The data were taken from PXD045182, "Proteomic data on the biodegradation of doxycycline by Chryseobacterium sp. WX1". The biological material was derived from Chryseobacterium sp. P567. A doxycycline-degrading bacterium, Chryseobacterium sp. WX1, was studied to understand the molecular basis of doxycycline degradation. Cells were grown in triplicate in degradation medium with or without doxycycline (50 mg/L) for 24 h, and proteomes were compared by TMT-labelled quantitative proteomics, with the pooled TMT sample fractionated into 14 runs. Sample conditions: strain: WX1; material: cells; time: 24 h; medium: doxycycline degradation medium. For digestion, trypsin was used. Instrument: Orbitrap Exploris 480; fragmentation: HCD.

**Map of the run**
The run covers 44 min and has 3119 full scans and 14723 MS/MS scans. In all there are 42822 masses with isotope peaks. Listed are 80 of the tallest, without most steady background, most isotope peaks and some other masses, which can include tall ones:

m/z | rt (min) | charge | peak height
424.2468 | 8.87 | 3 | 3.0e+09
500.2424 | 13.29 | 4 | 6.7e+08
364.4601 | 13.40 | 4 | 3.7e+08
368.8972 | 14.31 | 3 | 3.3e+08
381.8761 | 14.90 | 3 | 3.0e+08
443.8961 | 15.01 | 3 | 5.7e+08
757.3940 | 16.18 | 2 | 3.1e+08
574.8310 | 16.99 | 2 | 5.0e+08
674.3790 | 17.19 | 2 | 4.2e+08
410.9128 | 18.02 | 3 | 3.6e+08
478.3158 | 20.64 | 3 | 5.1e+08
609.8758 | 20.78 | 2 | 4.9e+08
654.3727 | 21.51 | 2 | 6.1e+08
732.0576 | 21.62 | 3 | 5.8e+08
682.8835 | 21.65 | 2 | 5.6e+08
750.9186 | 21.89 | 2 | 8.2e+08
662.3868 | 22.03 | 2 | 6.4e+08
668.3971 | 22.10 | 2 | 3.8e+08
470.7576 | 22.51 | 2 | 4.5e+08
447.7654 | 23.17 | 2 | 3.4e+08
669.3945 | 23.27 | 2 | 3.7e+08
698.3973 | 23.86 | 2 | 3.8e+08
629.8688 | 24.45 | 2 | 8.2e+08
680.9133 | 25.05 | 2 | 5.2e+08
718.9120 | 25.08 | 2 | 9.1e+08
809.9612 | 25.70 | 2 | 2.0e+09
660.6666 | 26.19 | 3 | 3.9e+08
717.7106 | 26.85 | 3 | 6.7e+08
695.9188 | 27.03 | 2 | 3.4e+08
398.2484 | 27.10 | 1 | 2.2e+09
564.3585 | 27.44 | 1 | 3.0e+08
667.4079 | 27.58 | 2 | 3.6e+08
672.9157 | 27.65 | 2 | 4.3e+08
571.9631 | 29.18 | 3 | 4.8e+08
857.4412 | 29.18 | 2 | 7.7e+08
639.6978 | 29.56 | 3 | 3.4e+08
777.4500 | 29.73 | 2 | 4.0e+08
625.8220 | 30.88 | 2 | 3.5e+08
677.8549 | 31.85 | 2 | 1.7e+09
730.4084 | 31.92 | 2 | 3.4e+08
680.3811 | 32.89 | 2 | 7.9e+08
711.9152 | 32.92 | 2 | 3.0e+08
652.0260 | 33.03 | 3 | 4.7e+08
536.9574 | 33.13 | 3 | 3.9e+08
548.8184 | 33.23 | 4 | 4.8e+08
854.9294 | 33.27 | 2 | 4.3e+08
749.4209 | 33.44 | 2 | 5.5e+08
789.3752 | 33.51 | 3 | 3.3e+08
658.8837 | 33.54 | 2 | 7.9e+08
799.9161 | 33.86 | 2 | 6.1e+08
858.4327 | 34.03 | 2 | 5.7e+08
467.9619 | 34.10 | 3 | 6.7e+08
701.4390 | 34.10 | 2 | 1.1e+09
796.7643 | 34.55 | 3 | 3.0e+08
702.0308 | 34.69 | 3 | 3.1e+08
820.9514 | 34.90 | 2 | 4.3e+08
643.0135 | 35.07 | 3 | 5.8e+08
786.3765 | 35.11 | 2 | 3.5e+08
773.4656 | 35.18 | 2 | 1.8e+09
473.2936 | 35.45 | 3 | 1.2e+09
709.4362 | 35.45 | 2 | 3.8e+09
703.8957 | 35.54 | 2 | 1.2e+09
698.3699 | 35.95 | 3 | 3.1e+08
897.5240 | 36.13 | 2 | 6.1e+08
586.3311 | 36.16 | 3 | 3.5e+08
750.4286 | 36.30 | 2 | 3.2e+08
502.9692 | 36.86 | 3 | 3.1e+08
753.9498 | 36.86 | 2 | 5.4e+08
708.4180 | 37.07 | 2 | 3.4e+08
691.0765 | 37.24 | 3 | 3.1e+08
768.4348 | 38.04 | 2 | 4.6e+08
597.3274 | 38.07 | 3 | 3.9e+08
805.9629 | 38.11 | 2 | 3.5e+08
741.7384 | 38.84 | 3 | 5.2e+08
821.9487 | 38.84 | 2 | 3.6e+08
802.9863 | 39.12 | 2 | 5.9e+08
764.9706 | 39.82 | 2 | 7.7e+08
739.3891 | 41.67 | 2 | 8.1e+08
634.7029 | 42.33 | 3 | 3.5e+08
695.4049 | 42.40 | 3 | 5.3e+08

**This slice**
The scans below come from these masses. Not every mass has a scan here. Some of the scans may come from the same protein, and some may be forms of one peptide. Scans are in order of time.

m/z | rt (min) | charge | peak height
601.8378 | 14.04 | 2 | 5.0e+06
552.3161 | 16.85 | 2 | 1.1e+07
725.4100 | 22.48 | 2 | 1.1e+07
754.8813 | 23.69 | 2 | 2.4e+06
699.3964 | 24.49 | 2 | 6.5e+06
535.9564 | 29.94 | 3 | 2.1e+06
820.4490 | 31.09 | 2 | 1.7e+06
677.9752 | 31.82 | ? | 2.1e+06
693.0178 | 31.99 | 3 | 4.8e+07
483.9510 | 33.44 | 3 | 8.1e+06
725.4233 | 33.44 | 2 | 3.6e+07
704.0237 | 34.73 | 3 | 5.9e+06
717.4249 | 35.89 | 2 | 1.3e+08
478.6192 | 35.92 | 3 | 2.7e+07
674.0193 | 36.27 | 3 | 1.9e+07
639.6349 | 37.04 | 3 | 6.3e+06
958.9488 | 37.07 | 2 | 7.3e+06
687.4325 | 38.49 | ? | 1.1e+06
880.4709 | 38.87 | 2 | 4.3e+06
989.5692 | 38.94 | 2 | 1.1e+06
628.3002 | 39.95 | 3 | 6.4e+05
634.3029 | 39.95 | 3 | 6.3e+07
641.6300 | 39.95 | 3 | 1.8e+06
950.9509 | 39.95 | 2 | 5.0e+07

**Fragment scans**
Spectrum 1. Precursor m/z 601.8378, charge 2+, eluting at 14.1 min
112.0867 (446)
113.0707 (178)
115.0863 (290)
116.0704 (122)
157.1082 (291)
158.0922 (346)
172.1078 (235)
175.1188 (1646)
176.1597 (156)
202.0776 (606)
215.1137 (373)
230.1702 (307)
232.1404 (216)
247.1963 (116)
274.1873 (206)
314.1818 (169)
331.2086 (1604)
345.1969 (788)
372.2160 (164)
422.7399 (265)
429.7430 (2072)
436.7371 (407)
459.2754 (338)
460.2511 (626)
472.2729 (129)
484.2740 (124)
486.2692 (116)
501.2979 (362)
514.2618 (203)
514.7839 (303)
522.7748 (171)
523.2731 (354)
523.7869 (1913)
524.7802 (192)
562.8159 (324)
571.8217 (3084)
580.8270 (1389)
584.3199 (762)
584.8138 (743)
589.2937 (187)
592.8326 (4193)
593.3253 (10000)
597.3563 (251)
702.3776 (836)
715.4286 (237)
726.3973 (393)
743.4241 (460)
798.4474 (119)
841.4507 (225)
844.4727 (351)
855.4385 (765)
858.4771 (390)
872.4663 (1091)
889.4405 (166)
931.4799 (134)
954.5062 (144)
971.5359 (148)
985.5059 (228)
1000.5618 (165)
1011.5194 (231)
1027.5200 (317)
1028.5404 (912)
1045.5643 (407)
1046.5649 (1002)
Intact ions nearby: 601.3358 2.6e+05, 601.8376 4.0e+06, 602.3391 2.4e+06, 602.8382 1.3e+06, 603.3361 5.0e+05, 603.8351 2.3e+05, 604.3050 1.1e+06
Labelled peaks: 175.1188: y1, 232.1404: y2, 331.2086: y3, 460.2511: y4, 589.2937: y5, 702.3776: y6, 858.4771: y7, 429.7430: y7^2+, 345.1969: b1, 501.2979: b2, 743.4241: b4, 372.2160: b4^2+, 872.4663: b5, 436.7371: b5^2+, 971.5359: b6, 486.2692: b6^2+, 514.7839: b7^2+, 157.1082: y1-H2O, 158.0922: y1-NH3, 215.1137: y2-NH3, 314.1818: y3-NH3, 841.4507: y7-NH3, 484.2740: b2-NH3, 597.3563: b3-NH3, 726.3973: b4-NH3, 855.4385: b5-NH3, 954.5062: b6-NH3, 715.4286: a4, 844.4727: a5, 592.8326: prec-H2O^2+, 593.3253: prec-NH3^2+, 112.0867: imm(R-NH3), 230.1702: cleaved tag
Top hit: [TMT6plex]-DRLEEVGR
Confidence in the match: 99%
Could also be: n/a
From: (Fe-S)-binding protein (EU348_13325, A0A411DP28, Chryseobacterium indologenes)

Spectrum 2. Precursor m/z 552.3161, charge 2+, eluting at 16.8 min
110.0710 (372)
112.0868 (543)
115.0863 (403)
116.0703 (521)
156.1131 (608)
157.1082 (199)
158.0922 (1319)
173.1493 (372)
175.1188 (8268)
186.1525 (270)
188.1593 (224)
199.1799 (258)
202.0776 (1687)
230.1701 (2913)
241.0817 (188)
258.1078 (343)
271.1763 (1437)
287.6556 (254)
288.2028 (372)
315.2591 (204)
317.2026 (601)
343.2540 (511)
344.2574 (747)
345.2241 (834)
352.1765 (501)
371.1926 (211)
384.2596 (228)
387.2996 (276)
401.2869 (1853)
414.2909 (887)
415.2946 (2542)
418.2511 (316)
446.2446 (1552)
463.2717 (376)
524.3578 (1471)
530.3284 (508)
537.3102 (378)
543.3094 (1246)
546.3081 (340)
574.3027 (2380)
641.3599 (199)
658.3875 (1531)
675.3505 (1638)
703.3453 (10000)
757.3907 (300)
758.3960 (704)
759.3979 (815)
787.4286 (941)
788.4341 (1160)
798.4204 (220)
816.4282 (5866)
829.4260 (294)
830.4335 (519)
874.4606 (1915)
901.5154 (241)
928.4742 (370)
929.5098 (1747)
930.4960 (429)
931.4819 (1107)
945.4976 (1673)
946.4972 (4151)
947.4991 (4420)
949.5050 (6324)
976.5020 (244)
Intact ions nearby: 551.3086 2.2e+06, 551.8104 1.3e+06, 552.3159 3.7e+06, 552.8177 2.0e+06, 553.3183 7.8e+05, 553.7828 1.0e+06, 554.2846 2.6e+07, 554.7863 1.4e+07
Labelled peaks: 175.1188: y1, 288.2028: y2, 401.2869: y3, 530.3284: y4, 658.3875: y5, 787.4286: y6, 317.2026: b1, 446.2446: b2, 574.3027: b3, 703.3453: b4, 816.4282: b5, 929.5098: b6, 157.1082: y1-H2O, 158.0922: y1-NH3, 271.1763: y2-NH3, 384.2596: y3-NH3, 641.3599: y5-NH3, 798.4204: b5-H2O, 418.2511: a2, 546.3081: a3, 675.3505: a4, 788.4341: a5, 901.5154: a6, 543.3094: prec-H2O^2+, 258.1078: int. EQ, 371.1926: int. QEI, 112.0868: imm(R-NH3), 230.1701: cleaved tag
Top hit: [TMT6plex]-SEQEIIR
Confidence in the match: 99%
Could also be: n/a
From: Lysine--tRNA ligase (lysS, A0A411DLS2, Chryseobacterium indologenes)

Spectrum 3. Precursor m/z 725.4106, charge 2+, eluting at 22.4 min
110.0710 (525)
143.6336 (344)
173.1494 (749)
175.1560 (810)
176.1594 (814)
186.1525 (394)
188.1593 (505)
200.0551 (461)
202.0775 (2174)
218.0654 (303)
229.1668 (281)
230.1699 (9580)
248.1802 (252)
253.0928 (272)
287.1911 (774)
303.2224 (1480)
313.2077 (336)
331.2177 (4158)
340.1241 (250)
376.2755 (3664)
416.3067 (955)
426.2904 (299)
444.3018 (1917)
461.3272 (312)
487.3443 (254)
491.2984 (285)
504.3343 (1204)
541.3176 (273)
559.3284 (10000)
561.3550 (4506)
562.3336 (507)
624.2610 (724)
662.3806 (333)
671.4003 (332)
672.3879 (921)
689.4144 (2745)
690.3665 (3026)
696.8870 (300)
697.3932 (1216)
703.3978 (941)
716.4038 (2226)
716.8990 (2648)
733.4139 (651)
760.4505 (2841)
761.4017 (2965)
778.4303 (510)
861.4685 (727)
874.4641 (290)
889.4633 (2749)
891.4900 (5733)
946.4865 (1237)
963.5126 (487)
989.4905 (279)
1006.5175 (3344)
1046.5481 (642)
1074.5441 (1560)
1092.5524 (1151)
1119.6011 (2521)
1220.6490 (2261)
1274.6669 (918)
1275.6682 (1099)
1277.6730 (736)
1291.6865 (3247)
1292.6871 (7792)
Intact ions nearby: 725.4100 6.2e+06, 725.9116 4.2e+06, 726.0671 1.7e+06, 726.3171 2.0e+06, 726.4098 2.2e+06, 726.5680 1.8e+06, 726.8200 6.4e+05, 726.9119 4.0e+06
Labelled peaks: 376.2755: y1, 504.3343: y2, 561.3550: y3, 689.4144: y4, 760.4505: y5, 891.4900: y6, 1006.5175: y7, 1119.6011: y8, 331.2177: b1, 444.3018: b2, 559.3284: b3, 690.3665: b4, 761.4017: b5, 889.4633: b6, 946.4865: b7, 1074.5441: b8, 671.4003: y4-H2O, 672.3879: y4-NH3, 874.4641: y6-NH3, 989.4905: y7-NH3, 426.2904: b2-H2O, 541.3176: b3-H2O, 303.2224: a1, 416.3067: a2, 733.4139: a5, 861.4685: a6, 1046.5481: a8, 716.4038: prec-H2O^2+, 716.8990: prec-NH3^2+, 230.1699: cleaved tag
Top hit: [TMT6plex]-TIDMAQGQK[TMT6plex]
Confidence in the match: 99%
Could also be: n/a
From: Ribosomal RNA large subunit methyltransferase F (rlmF, A0A411DLY5, Chryseobacterium indologenes)

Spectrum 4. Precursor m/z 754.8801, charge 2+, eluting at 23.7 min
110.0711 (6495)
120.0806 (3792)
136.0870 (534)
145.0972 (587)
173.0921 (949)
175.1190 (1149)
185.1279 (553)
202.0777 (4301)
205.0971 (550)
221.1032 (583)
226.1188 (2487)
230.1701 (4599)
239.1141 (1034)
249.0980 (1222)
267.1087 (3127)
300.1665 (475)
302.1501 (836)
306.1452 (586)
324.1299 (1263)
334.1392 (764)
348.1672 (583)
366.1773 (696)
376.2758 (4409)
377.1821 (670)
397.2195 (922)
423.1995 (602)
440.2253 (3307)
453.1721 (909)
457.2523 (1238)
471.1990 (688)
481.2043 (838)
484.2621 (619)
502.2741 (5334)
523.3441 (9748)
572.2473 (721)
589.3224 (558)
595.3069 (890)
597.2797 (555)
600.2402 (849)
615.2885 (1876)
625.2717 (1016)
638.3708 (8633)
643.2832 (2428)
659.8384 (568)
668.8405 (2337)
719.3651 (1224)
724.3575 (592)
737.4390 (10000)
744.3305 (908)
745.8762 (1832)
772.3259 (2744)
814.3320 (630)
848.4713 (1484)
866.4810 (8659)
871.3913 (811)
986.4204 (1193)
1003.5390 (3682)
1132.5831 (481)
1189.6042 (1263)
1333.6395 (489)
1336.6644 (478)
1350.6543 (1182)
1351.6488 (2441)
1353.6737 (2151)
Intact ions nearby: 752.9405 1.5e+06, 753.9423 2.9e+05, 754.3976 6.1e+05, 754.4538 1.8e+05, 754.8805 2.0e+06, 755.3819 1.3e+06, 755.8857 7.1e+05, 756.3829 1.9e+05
Labelled peaks: 376.2758: y1, 523.3441: y2, 638.3708: y3, 737.4390: y4, 866.4810: y5, 1003.5390: y6, 502.2741: y6^2+, 1132.5831: y7, 1189.6042: y8, 595.3069: y8^2+, 1336.6644: y9, 668.8405: y9^2+, 719.3651: y10^2+, 173.0921: b2, 377.1821: b4, 643.2832: b6, 772.3259: b7, 871.3913: b8, 986.4204: b9, 848.4713: y5-H2O, 659.8384: y9-H2O^2+, 302.1501: b3-H2O, 625.2717: b6-H2O, 145.0972: a2, 615.2885: a6, 744.3305: a7, 745.8762: prec-H2O^2+, 205.0971: int. FG, 239.1141: int. EH-CO, 249.0980: int. EH-H2O, 267.1087: int. EH, 306.1452: int. TFG, 324.1299: int. GEH, 334.1392: int. FGE, 348.1672: int. HEV-H2O, 366.1773: int. HEV, 453.1721: int. GEHE, 471.1990: int. FGEH, 481.2043: int. HEVD, 110.0711: imm(H), 120.0806: imm(F), 230.1701: cleaved tag
Top hit: ATFGEHEVDFK[TMT6plex]
Confidence in the match: 99%
Could also be: n/a
From: Lysine--tRNA ligase (lysS, A0A411DLS2, Chryseobacterium indologenes)

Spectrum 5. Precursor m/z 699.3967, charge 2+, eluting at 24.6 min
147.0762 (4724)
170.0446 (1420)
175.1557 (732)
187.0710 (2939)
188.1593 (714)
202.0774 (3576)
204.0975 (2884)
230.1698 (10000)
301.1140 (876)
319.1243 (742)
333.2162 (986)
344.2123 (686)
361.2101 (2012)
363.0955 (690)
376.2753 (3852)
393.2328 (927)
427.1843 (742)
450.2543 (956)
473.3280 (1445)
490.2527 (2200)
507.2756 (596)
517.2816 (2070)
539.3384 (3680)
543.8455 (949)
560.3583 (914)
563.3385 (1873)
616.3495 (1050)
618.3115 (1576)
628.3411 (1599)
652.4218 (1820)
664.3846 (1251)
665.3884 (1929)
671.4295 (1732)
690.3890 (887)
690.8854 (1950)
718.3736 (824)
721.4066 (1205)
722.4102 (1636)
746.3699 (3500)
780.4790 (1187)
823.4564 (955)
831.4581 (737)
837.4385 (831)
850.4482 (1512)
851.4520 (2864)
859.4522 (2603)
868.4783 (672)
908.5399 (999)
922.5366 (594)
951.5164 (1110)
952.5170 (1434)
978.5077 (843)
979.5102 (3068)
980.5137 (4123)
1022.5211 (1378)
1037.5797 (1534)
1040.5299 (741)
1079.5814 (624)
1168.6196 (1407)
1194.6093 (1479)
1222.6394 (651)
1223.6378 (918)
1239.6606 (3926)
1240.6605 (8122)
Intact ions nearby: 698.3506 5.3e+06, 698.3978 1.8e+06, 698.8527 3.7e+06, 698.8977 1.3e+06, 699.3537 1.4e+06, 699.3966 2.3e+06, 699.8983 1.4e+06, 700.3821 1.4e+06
Labelled peaks: 376.2753: y1, 539.3384: y2, 652.4218: y3, 780.4790: y4, 908.5399: y5, 1037.5797: y6, 361.2101: b1, 490.2527: b2, 618.3115: b3, 746.3699: b4, 859.4522: b5, 1022.5211: b6, 333.2162: a1, 718.3736: a4, 831.4581: a5, 690.3890: prec-H2O^2+, 690.8854: prec-NH3^2+, 230.1698: cleaved tag
Top hit: [TMT6plex]-MEQQIYK[TMT6plex]
Confidence in the match: 99%
Could also be: n/a
From: Oxidoreductase (AOB46_11095, A0A0N0ZUK2, Chryseobacterium indologenes)

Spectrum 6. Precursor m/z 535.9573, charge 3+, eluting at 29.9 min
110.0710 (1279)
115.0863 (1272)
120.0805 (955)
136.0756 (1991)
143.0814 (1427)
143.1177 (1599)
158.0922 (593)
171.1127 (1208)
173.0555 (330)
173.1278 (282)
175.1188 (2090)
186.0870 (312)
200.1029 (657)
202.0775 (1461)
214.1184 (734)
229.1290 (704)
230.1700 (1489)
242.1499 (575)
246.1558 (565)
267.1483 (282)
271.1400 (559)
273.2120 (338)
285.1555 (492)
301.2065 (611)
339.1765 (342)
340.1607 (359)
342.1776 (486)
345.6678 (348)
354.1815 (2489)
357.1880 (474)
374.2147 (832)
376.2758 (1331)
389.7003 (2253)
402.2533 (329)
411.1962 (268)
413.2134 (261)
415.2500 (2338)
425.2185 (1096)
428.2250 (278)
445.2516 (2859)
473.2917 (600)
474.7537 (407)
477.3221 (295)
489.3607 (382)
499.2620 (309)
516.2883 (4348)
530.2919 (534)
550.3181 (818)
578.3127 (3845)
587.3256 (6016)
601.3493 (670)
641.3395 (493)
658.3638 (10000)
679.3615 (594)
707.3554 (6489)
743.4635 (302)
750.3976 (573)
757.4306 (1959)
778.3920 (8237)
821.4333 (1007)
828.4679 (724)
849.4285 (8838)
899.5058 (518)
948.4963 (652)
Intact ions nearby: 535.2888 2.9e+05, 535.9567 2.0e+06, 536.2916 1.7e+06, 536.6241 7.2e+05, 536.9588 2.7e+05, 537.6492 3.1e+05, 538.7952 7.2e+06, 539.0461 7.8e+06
Labelled peaks: 175.1188: y1, 246.1558: y2, 374.2147: y3, 445.2516: y4, 516.2883: y5, 587.3256: y6, 658.3638: y7, 757.4306: y8, 828.4679: y9, 899.5058: y10, 301.2065: b1, 415.2500: b2, 578.3127: b3, 707.3554: b4, 778.3920: b5, 849.4285: b6, 948.4963: b7, 158.0922: y1-NH3, 229.1290: y2-NH3, 357.1880: y3-NH3, 428.2250: y4-NH3, 499.2620: y5-NH3, 641.3395: y7-NH3, 273.2120: a1, 550.3181: a3, 679.3615: a4, 750.3976: a5, 821.4333: a6, 115.0863: int. AA-CO, 143.0814: int. AA, 143.1177: int. AV-CO, 171.1127: int. AV, 200.1029: int. AQ, 214.1184: int. AAA, 242.1499: int. AAV, 271.1400: int. AAQ, 285.1555: int. AAAA, 342.1776: int. AAAQ, 136.0756: imm(Y), 230.1700: cleaved tag
Top hit: [TMT6plex]-ANYEAAVAAAAQAR
Confidence in the match: 99%
Could also be: n/a
From: Efflux RND transporter periplasmic adaptor subunit (EU348_06045, A0A411DK79, Chryseobacterium indologenes)

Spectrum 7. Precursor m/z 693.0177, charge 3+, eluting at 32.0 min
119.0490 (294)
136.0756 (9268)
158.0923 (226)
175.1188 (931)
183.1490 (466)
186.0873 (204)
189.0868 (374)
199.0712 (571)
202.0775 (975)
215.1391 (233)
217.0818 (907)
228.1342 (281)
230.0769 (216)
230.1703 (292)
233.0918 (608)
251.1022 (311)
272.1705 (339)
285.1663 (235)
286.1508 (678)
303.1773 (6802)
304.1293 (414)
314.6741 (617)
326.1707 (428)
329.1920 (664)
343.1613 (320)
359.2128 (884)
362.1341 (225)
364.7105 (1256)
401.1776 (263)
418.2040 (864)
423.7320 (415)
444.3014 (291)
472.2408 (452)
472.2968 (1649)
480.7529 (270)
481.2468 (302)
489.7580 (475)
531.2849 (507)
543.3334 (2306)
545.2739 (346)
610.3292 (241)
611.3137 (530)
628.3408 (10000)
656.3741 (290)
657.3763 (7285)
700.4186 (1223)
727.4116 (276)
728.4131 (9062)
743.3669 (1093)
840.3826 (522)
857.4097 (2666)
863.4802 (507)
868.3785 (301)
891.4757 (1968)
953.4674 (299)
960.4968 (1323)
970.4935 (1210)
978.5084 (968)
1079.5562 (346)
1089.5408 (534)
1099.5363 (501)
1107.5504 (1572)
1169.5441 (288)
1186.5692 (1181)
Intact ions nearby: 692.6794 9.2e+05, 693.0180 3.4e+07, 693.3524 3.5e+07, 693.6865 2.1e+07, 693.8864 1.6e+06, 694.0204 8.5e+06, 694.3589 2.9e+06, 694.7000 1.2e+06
Labelled peaks: 175.1188: y1, 303.1773: y2, 418.2040: y3, 531.2849: y4, 628.3408: y5, 314.6741: y5^2+, 743.3669: y6, 857.4097: y7, 970.4935: y8, 1099.5363: y9, 1186.5692: y10, 359.2128: b1, 472.2968: b2, 543.3334: b3, 657.3763: b4, 728.4131: b5, 891.4757: b6, 978.5084: b7, 1107.5504: b8, 158.0923: y1-NH3, 285.1663: y2-H2O, 286.1508: y2-NH3, 401.1776: y3-NH3, 610.3292: y5-H2O, 611.3137: y5-NH3, 840.3826: y7-NH3, 953.4674: y8-NH3, 1169.5441: y10-NH3, 960.4968: b7-H2O, 1089.5408: b8-H2O, 444.3014: a2, 700.4186: a5, 863.4802: a6, 1079.5562: a8, 186.0873: int. AN, 189.0868: int. SE-CO, 199.0712: int. SE-H2O, 217.0818: int. SE, 228.1342: int. LN, 230.0769: int. ND, 233.0918: int. YS-H2O, 251.1022: int. YS, 326.1707: int. DPI, 343.1613: int. LND, 136.0756: imm(Y), 230.1703: cleaved tag
Top hit: [TMT6plex]-EIANAYSELNDPIDQR
Confidence in the match: 99%
Could also be: n/a
From: Lysine--tRNA ligase (lysS, A0A411DLS2, Chryseobacterium indologenes)

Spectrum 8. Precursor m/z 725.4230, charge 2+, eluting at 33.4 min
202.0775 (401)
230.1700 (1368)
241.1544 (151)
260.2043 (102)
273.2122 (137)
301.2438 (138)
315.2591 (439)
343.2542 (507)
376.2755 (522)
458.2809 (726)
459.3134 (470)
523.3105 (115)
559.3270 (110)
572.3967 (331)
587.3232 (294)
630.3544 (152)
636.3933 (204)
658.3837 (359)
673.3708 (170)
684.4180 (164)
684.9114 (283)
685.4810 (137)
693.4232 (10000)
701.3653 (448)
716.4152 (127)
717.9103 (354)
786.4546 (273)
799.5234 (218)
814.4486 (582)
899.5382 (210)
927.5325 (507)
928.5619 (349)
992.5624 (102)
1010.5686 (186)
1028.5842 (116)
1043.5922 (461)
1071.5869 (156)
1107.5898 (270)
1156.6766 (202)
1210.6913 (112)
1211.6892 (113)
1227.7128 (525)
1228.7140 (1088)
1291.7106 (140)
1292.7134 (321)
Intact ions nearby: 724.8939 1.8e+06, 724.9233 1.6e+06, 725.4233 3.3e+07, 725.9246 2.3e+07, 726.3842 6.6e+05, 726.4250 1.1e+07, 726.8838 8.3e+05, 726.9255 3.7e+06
Labelled peaks: 376.2755: y1, 523.3105: y2, 636.3933: y3, 992.5624: y6, 1107.5898: y7, 343.2542: b1, 458.2809: b2, 587.3232: b3, 701.3653: b4, 814.4486: b5, 927.5325: b6, 459.3134: y2-CH4SO, 572.3967: y3-CH4SO, 685.4810: y4-CH4SO, 799.5234: y5-CH4SO, 928.5619: y6-CH4SO, 1043.5922: y7-CH4SO, 1010.5686: b7-CH4SO, 315.2591: a1, 559.3270: a3, 673.3708: a4, 786.4546: a5, 899.5382: a6, 693.4232: prec-CH4SO^2+, 716.4152: prec-H2O^2+, 230.1700: cleaved tag
Top hit: [TMT6plex]-IDENLLM[Oxidation]K[TMT6plex]
Confidence in the match: 99%
Could also be: n/a
From: Lysine--tRNA ligase (lysS, A0A411DLS2, Chryseobacterium indologenes)

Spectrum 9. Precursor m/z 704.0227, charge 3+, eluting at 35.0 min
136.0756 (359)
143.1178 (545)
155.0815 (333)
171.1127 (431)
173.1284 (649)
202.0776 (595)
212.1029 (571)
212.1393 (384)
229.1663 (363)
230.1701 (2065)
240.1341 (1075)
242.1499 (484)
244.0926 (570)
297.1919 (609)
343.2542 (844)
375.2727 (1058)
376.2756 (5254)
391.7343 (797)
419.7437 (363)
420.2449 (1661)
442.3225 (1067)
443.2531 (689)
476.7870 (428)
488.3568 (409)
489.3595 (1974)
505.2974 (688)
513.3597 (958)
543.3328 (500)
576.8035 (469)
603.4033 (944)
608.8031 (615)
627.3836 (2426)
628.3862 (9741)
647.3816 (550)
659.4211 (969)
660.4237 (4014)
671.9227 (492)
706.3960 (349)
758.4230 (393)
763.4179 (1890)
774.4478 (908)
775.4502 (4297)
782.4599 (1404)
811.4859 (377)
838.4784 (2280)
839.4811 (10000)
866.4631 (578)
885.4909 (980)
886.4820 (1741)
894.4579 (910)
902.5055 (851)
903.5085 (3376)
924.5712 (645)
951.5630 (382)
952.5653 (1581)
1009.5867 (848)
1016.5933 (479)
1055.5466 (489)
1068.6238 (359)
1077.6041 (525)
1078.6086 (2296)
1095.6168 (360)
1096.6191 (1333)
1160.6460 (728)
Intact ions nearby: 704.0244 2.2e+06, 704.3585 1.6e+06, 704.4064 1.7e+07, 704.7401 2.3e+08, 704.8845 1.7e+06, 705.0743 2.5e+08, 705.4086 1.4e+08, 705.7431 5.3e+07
Labelled peaks: 608.8031: y12^2+, 543.3328: b3, 706.3960: b4, 763.4179: b5, 894.4579: b6, 1055.5466: y11-CH4SO, 576.8035: y12-CH4SO^2+, 866.4631: a6, 136.0756: imm(Y), 230.1701: cleaved tag
Top hit: [TMT6plex]-ALEYGMPPTSGLGIGM[Oxidation]DR
Confidence in the match: 60%
Could also be: n/a
From: Lysine--tRNA ligase (lysS, A0A411DLS2, Chryseobacterium indologenes), if the peptide is right
Apparently also in the isolation window: [TMT6plex]-LVADPGGIGSIQDGNIK[TMT6plex] (3+), giving 376.2756: y1, 442.3225: b2, 489.3595: y2, 513.3597: b3, 603.4033: y3, 628.3862: b4, 660.4237: y4, 775.4502: y5, 782.4599: b6, 839.4811: b7, 903.5085: y6, 952.5653: b8, 1009.5867: b9, 1016.5933: y7, 1096.6191: b10, 1160.6460: y9

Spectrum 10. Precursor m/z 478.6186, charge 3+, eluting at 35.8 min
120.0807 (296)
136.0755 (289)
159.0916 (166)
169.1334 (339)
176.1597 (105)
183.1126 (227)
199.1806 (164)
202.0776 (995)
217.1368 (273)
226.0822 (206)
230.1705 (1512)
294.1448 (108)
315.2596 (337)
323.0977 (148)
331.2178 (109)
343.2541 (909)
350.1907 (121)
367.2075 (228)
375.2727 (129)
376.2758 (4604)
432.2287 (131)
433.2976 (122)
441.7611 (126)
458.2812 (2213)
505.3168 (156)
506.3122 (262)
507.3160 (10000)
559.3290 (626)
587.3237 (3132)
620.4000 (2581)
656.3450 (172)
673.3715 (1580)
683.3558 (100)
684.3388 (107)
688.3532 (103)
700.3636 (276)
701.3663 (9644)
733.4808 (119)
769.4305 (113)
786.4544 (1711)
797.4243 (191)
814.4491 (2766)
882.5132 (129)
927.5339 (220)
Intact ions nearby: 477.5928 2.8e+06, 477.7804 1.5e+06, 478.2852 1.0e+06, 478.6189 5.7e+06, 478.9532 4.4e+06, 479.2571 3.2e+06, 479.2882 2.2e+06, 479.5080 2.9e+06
Against scan 8, the neutral mass is about 16.00 Da lighter. The peaks in common include scan 8's b1, b2, b3, b4, b5, b6 and y1. Moved by the same mass: that scan's y2 to 507.3160, y3 to 620.4000.
Labelled peaks: 376.2758: y1, 507.3160: y2, 620.4000: y3, 733.4808: y4, 343.2541: b1, 458.2812: b2, 587.3237: b3, 701.3663: b4, 814.4491: b5, 927.5339: b6, 683.3558: b4-H2O, 684.3388: b4-NH3, 797.4243: b5-NH3, 315.2596: a1, 559.3290: a3, 673.3715: a4, 786.4544: a5, 230.1705: cleaved tag
Top hit: [TMT6plex]-IDENLLMK[TMT6plex]
Confidence in the match: 99%
Could also be: n/a
From: Lysine--tRNA ligase (lysS, A0A411DLS2, Chryseobacterium indologenes)

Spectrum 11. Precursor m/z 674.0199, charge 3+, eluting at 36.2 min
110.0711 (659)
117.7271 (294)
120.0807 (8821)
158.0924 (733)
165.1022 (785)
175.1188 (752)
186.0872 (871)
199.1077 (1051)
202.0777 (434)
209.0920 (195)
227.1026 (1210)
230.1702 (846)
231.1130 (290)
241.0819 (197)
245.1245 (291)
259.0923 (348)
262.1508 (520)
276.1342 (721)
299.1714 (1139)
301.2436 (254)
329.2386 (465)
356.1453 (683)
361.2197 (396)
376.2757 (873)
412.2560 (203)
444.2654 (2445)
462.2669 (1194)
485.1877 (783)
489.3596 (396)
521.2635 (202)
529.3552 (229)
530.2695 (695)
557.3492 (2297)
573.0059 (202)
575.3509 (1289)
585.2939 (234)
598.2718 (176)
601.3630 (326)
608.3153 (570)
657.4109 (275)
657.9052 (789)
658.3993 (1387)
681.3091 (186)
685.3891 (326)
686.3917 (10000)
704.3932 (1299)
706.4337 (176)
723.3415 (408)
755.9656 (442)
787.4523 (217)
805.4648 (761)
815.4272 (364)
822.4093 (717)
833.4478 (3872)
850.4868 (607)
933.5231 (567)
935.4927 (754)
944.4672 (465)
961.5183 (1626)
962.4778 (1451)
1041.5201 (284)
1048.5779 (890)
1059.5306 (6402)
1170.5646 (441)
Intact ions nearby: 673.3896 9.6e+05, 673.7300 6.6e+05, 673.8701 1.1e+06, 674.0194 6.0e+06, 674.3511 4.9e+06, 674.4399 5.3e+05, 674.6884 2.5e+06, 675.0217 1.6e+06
Labelled peaks: 175.1188: y1, 262.1508: y2, 361.2197: y3, 462.2669: y4, 575.3509: y5, 704.3932: y6, 962.4778: y8, 1059.5306: y9, 530.2695: y9^2+, 329.2386: b1, 444.2654: b2, 557.3492: b3, 686.3917: b4, 961.5183: b6, 158.0924: y1-NH3, 245.1245: y2-NH3, 815.4272: y7-H2O, 944.4672: y8-H2O, 1041.5201: y9-H2O, 521.2635: y9-H2O^2+, 1170.5646: y10-NH3, 585.2939: y10-H2O^2+, 723.3415: y12-H2O^2+, 301.2436: a1, 529.3552: a3, 658.3993: a4, 933.5231: a6, 199.1077: int. PE-CO, 209.0920: int. PE-H2O, 227.1026: int. PE, 241.0819: int. EE-H2O, 259.0923: int. EE, 276.1342: int. FQ, 356.1453: int. PEE, 485.1877: int. PEEE, 598.2718: int. PEEEI, 120.0807: imm(F), 230.1702: cleaved tag
Top hit: [TMT6plex]-VDLEFQPEEEITVSR
Confidence in the match: 99%
Could also be: n/a
From: Response regulator transcription factor (EU348_19020, A0A411DS52, Chryseobacterium indologenes)

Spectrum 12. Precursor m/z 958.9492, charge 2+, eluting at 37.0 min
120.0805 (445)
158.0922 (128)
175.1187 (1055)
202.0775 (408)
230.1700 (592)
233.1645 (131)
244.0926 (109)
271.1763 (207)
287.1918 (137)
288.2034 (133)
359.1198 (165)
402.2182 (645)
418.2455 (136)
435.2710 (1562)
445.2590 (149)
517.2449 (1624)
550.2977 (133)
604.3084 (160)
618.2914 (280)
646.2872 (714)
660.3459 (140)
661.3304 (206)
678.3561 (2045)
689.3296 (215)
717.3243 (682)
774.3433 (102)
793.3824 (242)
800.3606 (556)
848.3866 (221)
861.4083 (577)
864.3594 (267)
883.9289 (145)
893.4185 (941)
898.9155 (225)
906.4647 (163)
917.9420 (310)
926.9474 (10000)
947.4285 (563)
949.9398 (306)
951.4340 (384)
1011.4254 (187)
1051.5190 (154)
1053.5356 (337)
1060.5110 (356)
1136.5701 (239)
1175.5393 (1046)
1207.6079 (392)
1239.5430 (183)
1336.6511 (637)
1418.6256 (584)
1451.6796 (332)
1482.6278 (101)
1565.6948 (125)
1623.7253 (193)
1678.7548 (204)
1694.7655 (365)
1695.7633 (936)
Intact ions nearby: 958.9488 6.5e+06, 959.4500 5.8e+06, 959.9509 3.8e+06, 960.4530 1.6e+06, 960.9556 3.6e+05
Labelled peaks: 175.1187: y1, 288.2034: y2, 435.2710: y3, 550.2977: y4, 678.3561: y5, 793.3824: y6, 906.4647: y7, 1053.5356: y8, 287.1918: b1, 402.2182: b2, 517.2449: b3, 646.2872: b4, 717.3243: b5, 864.3594: b6, 1011.4254: b7, 1239.5430: b9, 1482.6278: b11, 158.0922: y1-NH3, 271.1763: y2-NH3, 418.2455: y3-NH3, 660.3459: y5-H2O, 661.3304: y5-NH3, 1136.5701: y9-CH4SO, 1207.6079: y10-CH4SO, 1336.6511: y11-CH4SO, 1451.6796: y12-CH4SO, 800.3606: b6-CH4SO, 947.4285: b7-CH4SO, 1060.5110: b8-CH4SO, 1175.5393: b9-CH4SO, 1418.6256: b11-CH4SO, 1565.6948: b12-CH4SO, 618.2914: a4, 689.3296: a5, 926.9474: prec-CH4SO^2+, 949.9398: prec-H2O^2+, 359.1198: int. DQD, 120.0805: imm(F), 230.1700: cleaved tag
Top hit: [TMT6plex]-GDDEAM[Oxidation]FIDQDFLR
Confidence in the match: 99%
Could also be: n/a
From: Lysine--tRNA ligase (lysS, A0A411DLS2, Chryseobacterium indologenes)

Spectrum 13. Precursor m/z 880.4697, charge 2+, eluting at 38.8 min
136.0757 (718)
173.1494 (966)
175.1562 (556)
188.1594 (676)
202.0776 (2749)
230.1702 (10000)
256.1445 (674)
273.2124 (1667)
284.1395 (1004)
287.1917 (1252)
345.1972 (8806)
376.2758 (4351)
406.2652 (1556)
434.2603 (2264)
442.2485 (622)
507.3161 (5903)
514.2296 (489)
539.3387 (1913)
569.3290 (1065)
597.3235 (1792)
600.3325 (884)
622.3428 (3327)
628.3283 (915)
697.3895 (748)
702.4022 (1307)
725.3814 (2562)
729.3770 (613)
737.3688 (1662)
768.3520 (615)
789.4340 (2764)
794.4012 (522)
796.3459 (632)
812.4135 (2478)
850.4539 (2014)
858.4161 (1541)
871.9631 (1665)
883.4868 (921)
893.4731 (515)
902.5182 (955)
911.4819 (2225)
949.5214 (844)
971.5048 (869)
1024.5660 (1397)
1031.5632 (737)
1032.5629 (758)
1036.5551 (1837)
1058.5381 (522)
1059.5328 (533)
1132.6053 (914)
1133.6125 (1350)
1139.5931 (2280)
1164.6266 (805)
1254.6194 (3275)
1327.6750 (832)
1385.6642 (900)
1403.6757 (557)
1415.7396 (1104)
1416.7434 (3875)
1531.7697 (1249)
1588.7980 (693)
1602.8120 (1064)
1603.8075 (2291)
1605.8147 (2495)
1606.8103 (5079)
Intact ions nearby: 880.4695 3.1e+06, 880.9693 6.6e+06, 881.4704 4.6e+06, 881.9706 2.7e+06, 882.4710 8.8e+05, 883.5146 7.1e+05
Labelled peaks: 376.2758: y1, 539.3387: y2, 702.4022: y3, 789.4340: y4, 902.5182: y5, 1031.5632: y6, 1132.6053: y7, 1415.7396: y9, 345.1972: b1, 442.2485: b2, 628.3283: b3, 729.3770: b4, 858.4161: b5, 971.5048: b6, 1058.5381: b7, 600.3325: a3, 871.9631: prec-NH3^2+, 514.2296: int. PWTE, 136.0757: imm(Y), 230.1702: cleaved tag, 1032.5629: y6 13C, 1059.5328: b7 13C
Top hit: [TMT6plex]-DPWTEISYYK[TMT6plex]
Confidence in the match: 99%
Could also be: n/a
From: Glycosyl transferase family 1 (EU348_03915, A0A411DJ33, Chryseobacterium indologenes)

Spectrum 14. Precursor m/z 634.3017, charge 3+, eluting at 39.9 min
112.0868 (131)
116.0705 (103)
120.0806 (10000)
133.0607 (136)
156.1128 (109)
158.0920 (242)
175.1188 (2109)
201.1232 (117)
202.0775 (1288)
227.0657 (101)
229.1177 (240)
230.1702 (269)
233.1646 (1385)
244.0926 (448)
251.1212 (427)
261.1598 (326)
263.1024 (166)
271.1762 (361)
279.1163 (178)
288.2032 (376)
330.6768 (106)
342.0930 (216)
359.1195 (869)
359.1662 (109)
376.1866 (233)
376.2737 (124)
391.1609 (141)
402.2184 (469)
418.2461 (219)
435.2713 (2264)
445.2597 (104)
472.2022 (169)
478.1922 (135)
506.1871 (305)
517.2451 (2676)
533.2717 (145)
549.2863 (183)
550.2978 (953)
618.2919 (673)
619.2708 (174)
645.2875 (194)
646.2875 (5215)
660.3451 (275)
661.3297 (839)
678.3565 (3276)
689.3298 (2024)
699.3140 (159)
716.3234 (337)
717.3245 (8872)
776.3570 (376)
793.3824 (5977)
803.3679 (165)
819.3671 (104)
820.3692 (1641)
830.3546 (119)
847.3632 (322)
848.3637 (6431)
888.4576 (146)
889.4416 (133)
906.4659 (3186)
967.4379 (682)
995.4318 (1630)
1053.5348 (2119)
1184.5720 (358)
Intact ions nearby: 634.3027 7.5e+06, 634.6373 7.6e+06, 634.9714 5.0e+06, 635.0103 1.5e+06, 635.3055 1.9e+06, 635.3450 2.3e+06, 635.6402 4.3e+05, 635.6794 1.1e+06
Compared with scan 12, the neutral mass is about 16.00 Da lighter. Recurring here: that scan's y1, y2, y3, y4, y5, y6, y7 and y8. Shifted by that mass: scan 12's b6 to 848.3637, b7 to 995.4318.
Labelled peaks: 175.1188: y1, 288.2032: y2, 435.2713: y3, 550.2978: y4, 678.3565: y5, 793.3824: y6, 906.4659: y7, 1053.5348: y8, 1184.5720: y9, 402.2184: b2, 517.2451: b3, 646.2875: b4, 717.3245: b5, 848.3637: b6, 995.4318: b7, 158.0920: y1-NH3, 271.1762: y2-NH3, 418.2461: y3-NH3, 533.2717: y4-NH3, 660.3451: y5-H2O, 661.3297: y5-NH3, 330.6768: y5-H2O^2+, 776.3570: y6-NH3, 888.4576: y7-H2O, 889.4416: y7-NH3, 699.3140: b5-H2O, 830.3546: b6-H2O, 618.2919: a4, 689.3298: a5, 820.3692: a6, 967.4379: a7, 201.1232: int. ID-CO, 229.1177: int. ID, 233.1646: int. FI-CO, 244.0926: int. DQ, 251.1212: int. MF-CO, 261.1598: int. FI, 263.1024: int. DF, 279.1163: int. MF, 359.1195: int. DQD, 376.1866: int. FID, 391.1609: int. QDF, 472.2022: int. IDQD, 506.1871: int. DQDF, 112.0868: imm(R-NH3), 120.0806: imm(F), 230.1702: cleaved tag
Top hit: [TMT6plex]-GDDEAMFIDQDFLR
Confidence in the match: 99%
Could also be: n/a
From: Lysine--tRNA ligase (lysS, A0A411DLS2, Chryseobacterium indologenes)

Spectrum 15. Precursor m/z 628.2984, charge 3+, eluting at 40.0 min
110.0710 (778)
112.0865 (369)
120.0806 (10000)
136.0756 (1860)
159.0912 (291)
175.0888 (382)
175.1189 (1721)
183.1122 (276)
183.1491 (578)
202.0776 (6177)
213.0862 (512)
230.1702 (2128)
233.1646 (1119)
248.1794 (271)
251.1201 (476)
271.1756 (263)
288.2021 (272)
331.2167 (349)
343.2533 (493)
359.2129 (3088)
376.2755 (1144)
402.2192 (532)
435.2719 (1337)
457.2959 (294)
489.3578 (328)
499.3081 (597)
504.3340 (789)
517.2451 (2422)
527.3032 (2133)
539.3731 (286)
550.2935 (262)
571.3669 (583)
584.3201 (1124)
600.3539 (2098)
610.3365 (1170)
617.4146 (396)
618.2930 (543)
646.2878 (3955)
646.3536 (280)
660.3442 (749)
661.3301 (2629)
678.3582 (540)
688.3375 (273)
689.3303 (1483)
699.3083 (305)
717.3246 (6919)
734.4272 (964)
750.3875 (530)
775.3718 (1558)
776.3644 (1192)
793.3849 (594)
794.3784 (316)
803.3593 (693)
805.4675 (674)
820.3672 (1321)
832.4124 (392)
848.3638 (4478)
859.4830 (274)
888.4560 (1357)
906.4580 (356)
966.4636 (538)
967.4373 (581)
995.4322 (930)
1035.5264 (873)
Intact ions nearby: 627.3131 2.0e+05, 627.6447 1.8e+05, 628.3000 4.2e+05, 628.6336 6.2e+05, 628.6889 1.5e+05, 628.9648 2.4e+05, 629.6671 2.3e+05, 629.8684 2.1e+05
Labelled peaks: no assignments
Top hit: no confident match

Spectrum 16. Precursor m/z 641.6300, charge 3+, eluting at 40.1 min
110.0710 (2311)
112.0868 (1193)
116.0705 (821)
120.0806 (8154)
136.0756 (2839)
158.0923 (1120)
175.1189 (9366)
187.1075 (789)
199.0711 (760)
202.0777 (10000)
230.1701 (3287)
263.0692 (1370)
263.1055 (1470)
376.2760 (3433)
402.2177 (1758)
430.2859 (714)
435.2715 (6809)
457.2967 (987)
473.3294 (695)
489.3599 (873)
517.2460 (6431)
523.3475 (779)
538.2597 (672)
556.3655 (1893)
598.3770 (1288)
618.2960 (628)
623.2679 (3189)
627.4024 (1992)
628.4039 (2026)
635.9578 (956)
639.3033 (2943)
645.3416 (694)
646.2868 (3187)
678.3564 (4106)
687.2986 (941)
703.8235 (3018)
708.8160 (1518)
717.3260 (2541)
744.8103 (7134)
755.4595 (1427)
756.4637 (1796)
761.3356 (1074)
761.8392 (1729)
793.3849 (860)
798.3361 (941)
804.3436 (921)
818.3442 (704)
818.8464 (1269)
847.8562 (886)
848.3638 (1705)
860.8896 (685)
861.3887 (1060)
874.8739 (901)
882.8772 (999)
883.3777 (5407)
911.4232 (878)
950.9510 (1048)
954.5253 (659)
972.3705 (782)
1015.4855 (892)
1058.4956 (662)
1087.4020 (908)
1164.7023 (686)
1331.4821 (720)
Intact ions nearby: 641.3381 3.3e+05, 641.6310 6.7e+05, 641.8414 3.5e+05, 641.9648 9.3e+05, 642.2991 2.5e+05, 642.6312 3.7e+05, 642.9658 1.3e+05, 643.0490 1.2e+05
Compared with scan 14, the neutral mass is about 21.98 Da heavier. Recurring here: scan 14's b2, b3, b4, b5, b6, y1, y3 and y5.
Labelled peaks: 175.1189: y1, 435.2715: y3, 678.3564: y5, 538.2597: y8^2+, 639.3033: y10^2+, 703.8235: y11^2+, 761.3356: y12^2+, 818.8464: y13^2+, 402.2177: b2, 517.2460: b3, 646.2868: b4, 717.3260: b5, 848.3638: b6, 158.0923: y1-NH3, 798.3361: y6-NH3, 911.4232: y7-NH3, 1058.4956: y8-NH3, 618.2960: a4, 635.9578: prec-NH3^3+, 112.0868: imm(R-NH3), 120.0806: imm(F), 230.1701: cleaved tag, 761.8392: y12^2+ 13C
Top hit: [TMT6plex]-GDDEAMFIDQDFLR with a sodium ion in place of a proton (+21.982 Da) (unlocalised)
Confidence in the match: 90%
Could also be: n/a
From: Lysine--tRNA ligase (lysS, A0A411DLS2, Chryseobacterium indologenes)

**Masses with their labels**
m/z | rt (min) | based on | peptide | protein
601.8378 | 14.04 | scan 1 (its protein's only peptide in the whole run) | [TMT6plex]-DRLEEVGR | (Fe-S)-binding protein (A0A411DP28) (rests on one peptide)
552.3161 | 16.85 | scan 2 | [TMT6plex]-SEQEIIR | lysS
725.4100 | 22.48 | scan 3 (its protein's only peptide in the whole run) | [TMT6plex]-TIDMAQGQK[TMT6plex] | rlmF (rests on one peptide)
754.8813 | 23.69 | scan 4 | ATFGEHEVDFK[TMT6plex] | lysS
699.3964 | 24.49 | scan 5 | [TMT6plex]-MEQQIYK[TMT6plex] | Oxidoreductase (A0A0N0ZUK2)
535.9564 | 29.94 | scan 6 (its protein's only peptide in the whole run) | [TMT6plex]-ANYEAAVAAAAQAR | Efflux RND transporter periplasmic adaptor subunit (A0A411DK79) (rests on one peptide)
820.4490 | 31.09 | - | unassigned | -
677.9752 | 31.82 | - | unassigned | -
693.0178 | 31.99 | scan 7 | [TMT6plex]-EIANAYSELNDPIDQR | lysS
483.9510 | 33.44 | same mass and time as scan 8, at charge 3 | [TMT6plex]-IDENLLM[Oxidation]K[TMT6plex] | lysS
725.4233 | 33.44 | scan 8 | [TMT6plex]-IDENLLM[Oxidation]K[TMT6plex] | lysS
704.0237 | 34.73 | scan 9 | [TMT6plex]-ALEYGMPPTSGLGIGM[Oxidation]DR (uncertain) | lysS, if the peptide is right
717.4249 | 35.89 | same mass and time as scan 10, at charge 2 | [TMT6plex]-IDENLLMK[TMT6plex] | lysS
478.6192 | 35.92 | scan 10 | [TMT6plex]-IDENLLMK[TMT6plex] | lysS
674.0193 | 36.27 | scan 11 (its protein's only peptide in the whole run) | [TMT6plex]-VDLEFQPEEEITVSR | Response regulator transcription factor (A0A411DS52) (rests on one peptide)
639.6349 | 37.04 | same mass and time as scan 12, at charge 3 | [TMT6plex]-GDDEAM[Oxidation]FIDQDFLR | lysS
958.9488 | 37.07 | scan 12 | [TMT6plex]-GDDEAM[Oxidation]FIDQDFLR | lysS
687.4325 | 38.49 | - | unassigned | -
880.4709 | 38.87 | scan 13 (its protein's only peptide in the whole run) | [TMT6plex]-DPWTEISYYK[TMT6plex] | Glycosyl transferase family 1 (A0A411DJ33) (rests on one peptide)
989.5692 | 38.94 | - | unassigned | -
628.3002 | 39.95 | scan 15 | unassigned | -
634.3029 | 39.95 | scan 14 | [TMT6plex]-GDDEAMFIDQDFLR | lysS
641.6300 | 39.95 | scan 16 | [TMT6plex]-GDDEAMFIDQDFLR plus a sodium ion in place of a proton (+21.982 Da), site not determined | lysS
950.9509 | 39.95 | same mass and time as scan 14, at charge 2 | [TMT6plex]-GDDEAMFIDQDFLR | lysS

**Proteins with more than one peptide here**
- Scans 2, 4, 7, 8, 10, 12, 14 and 16: 5 peptides of Lysine--tRNA ligase (lysS, A0A411DLS2, Chryseobacterium indologenes). These scans cover residues 4-10, 305-315, 414-429, 442-455 and 556-563 of its 565 residues. Scan 9 may belong here too.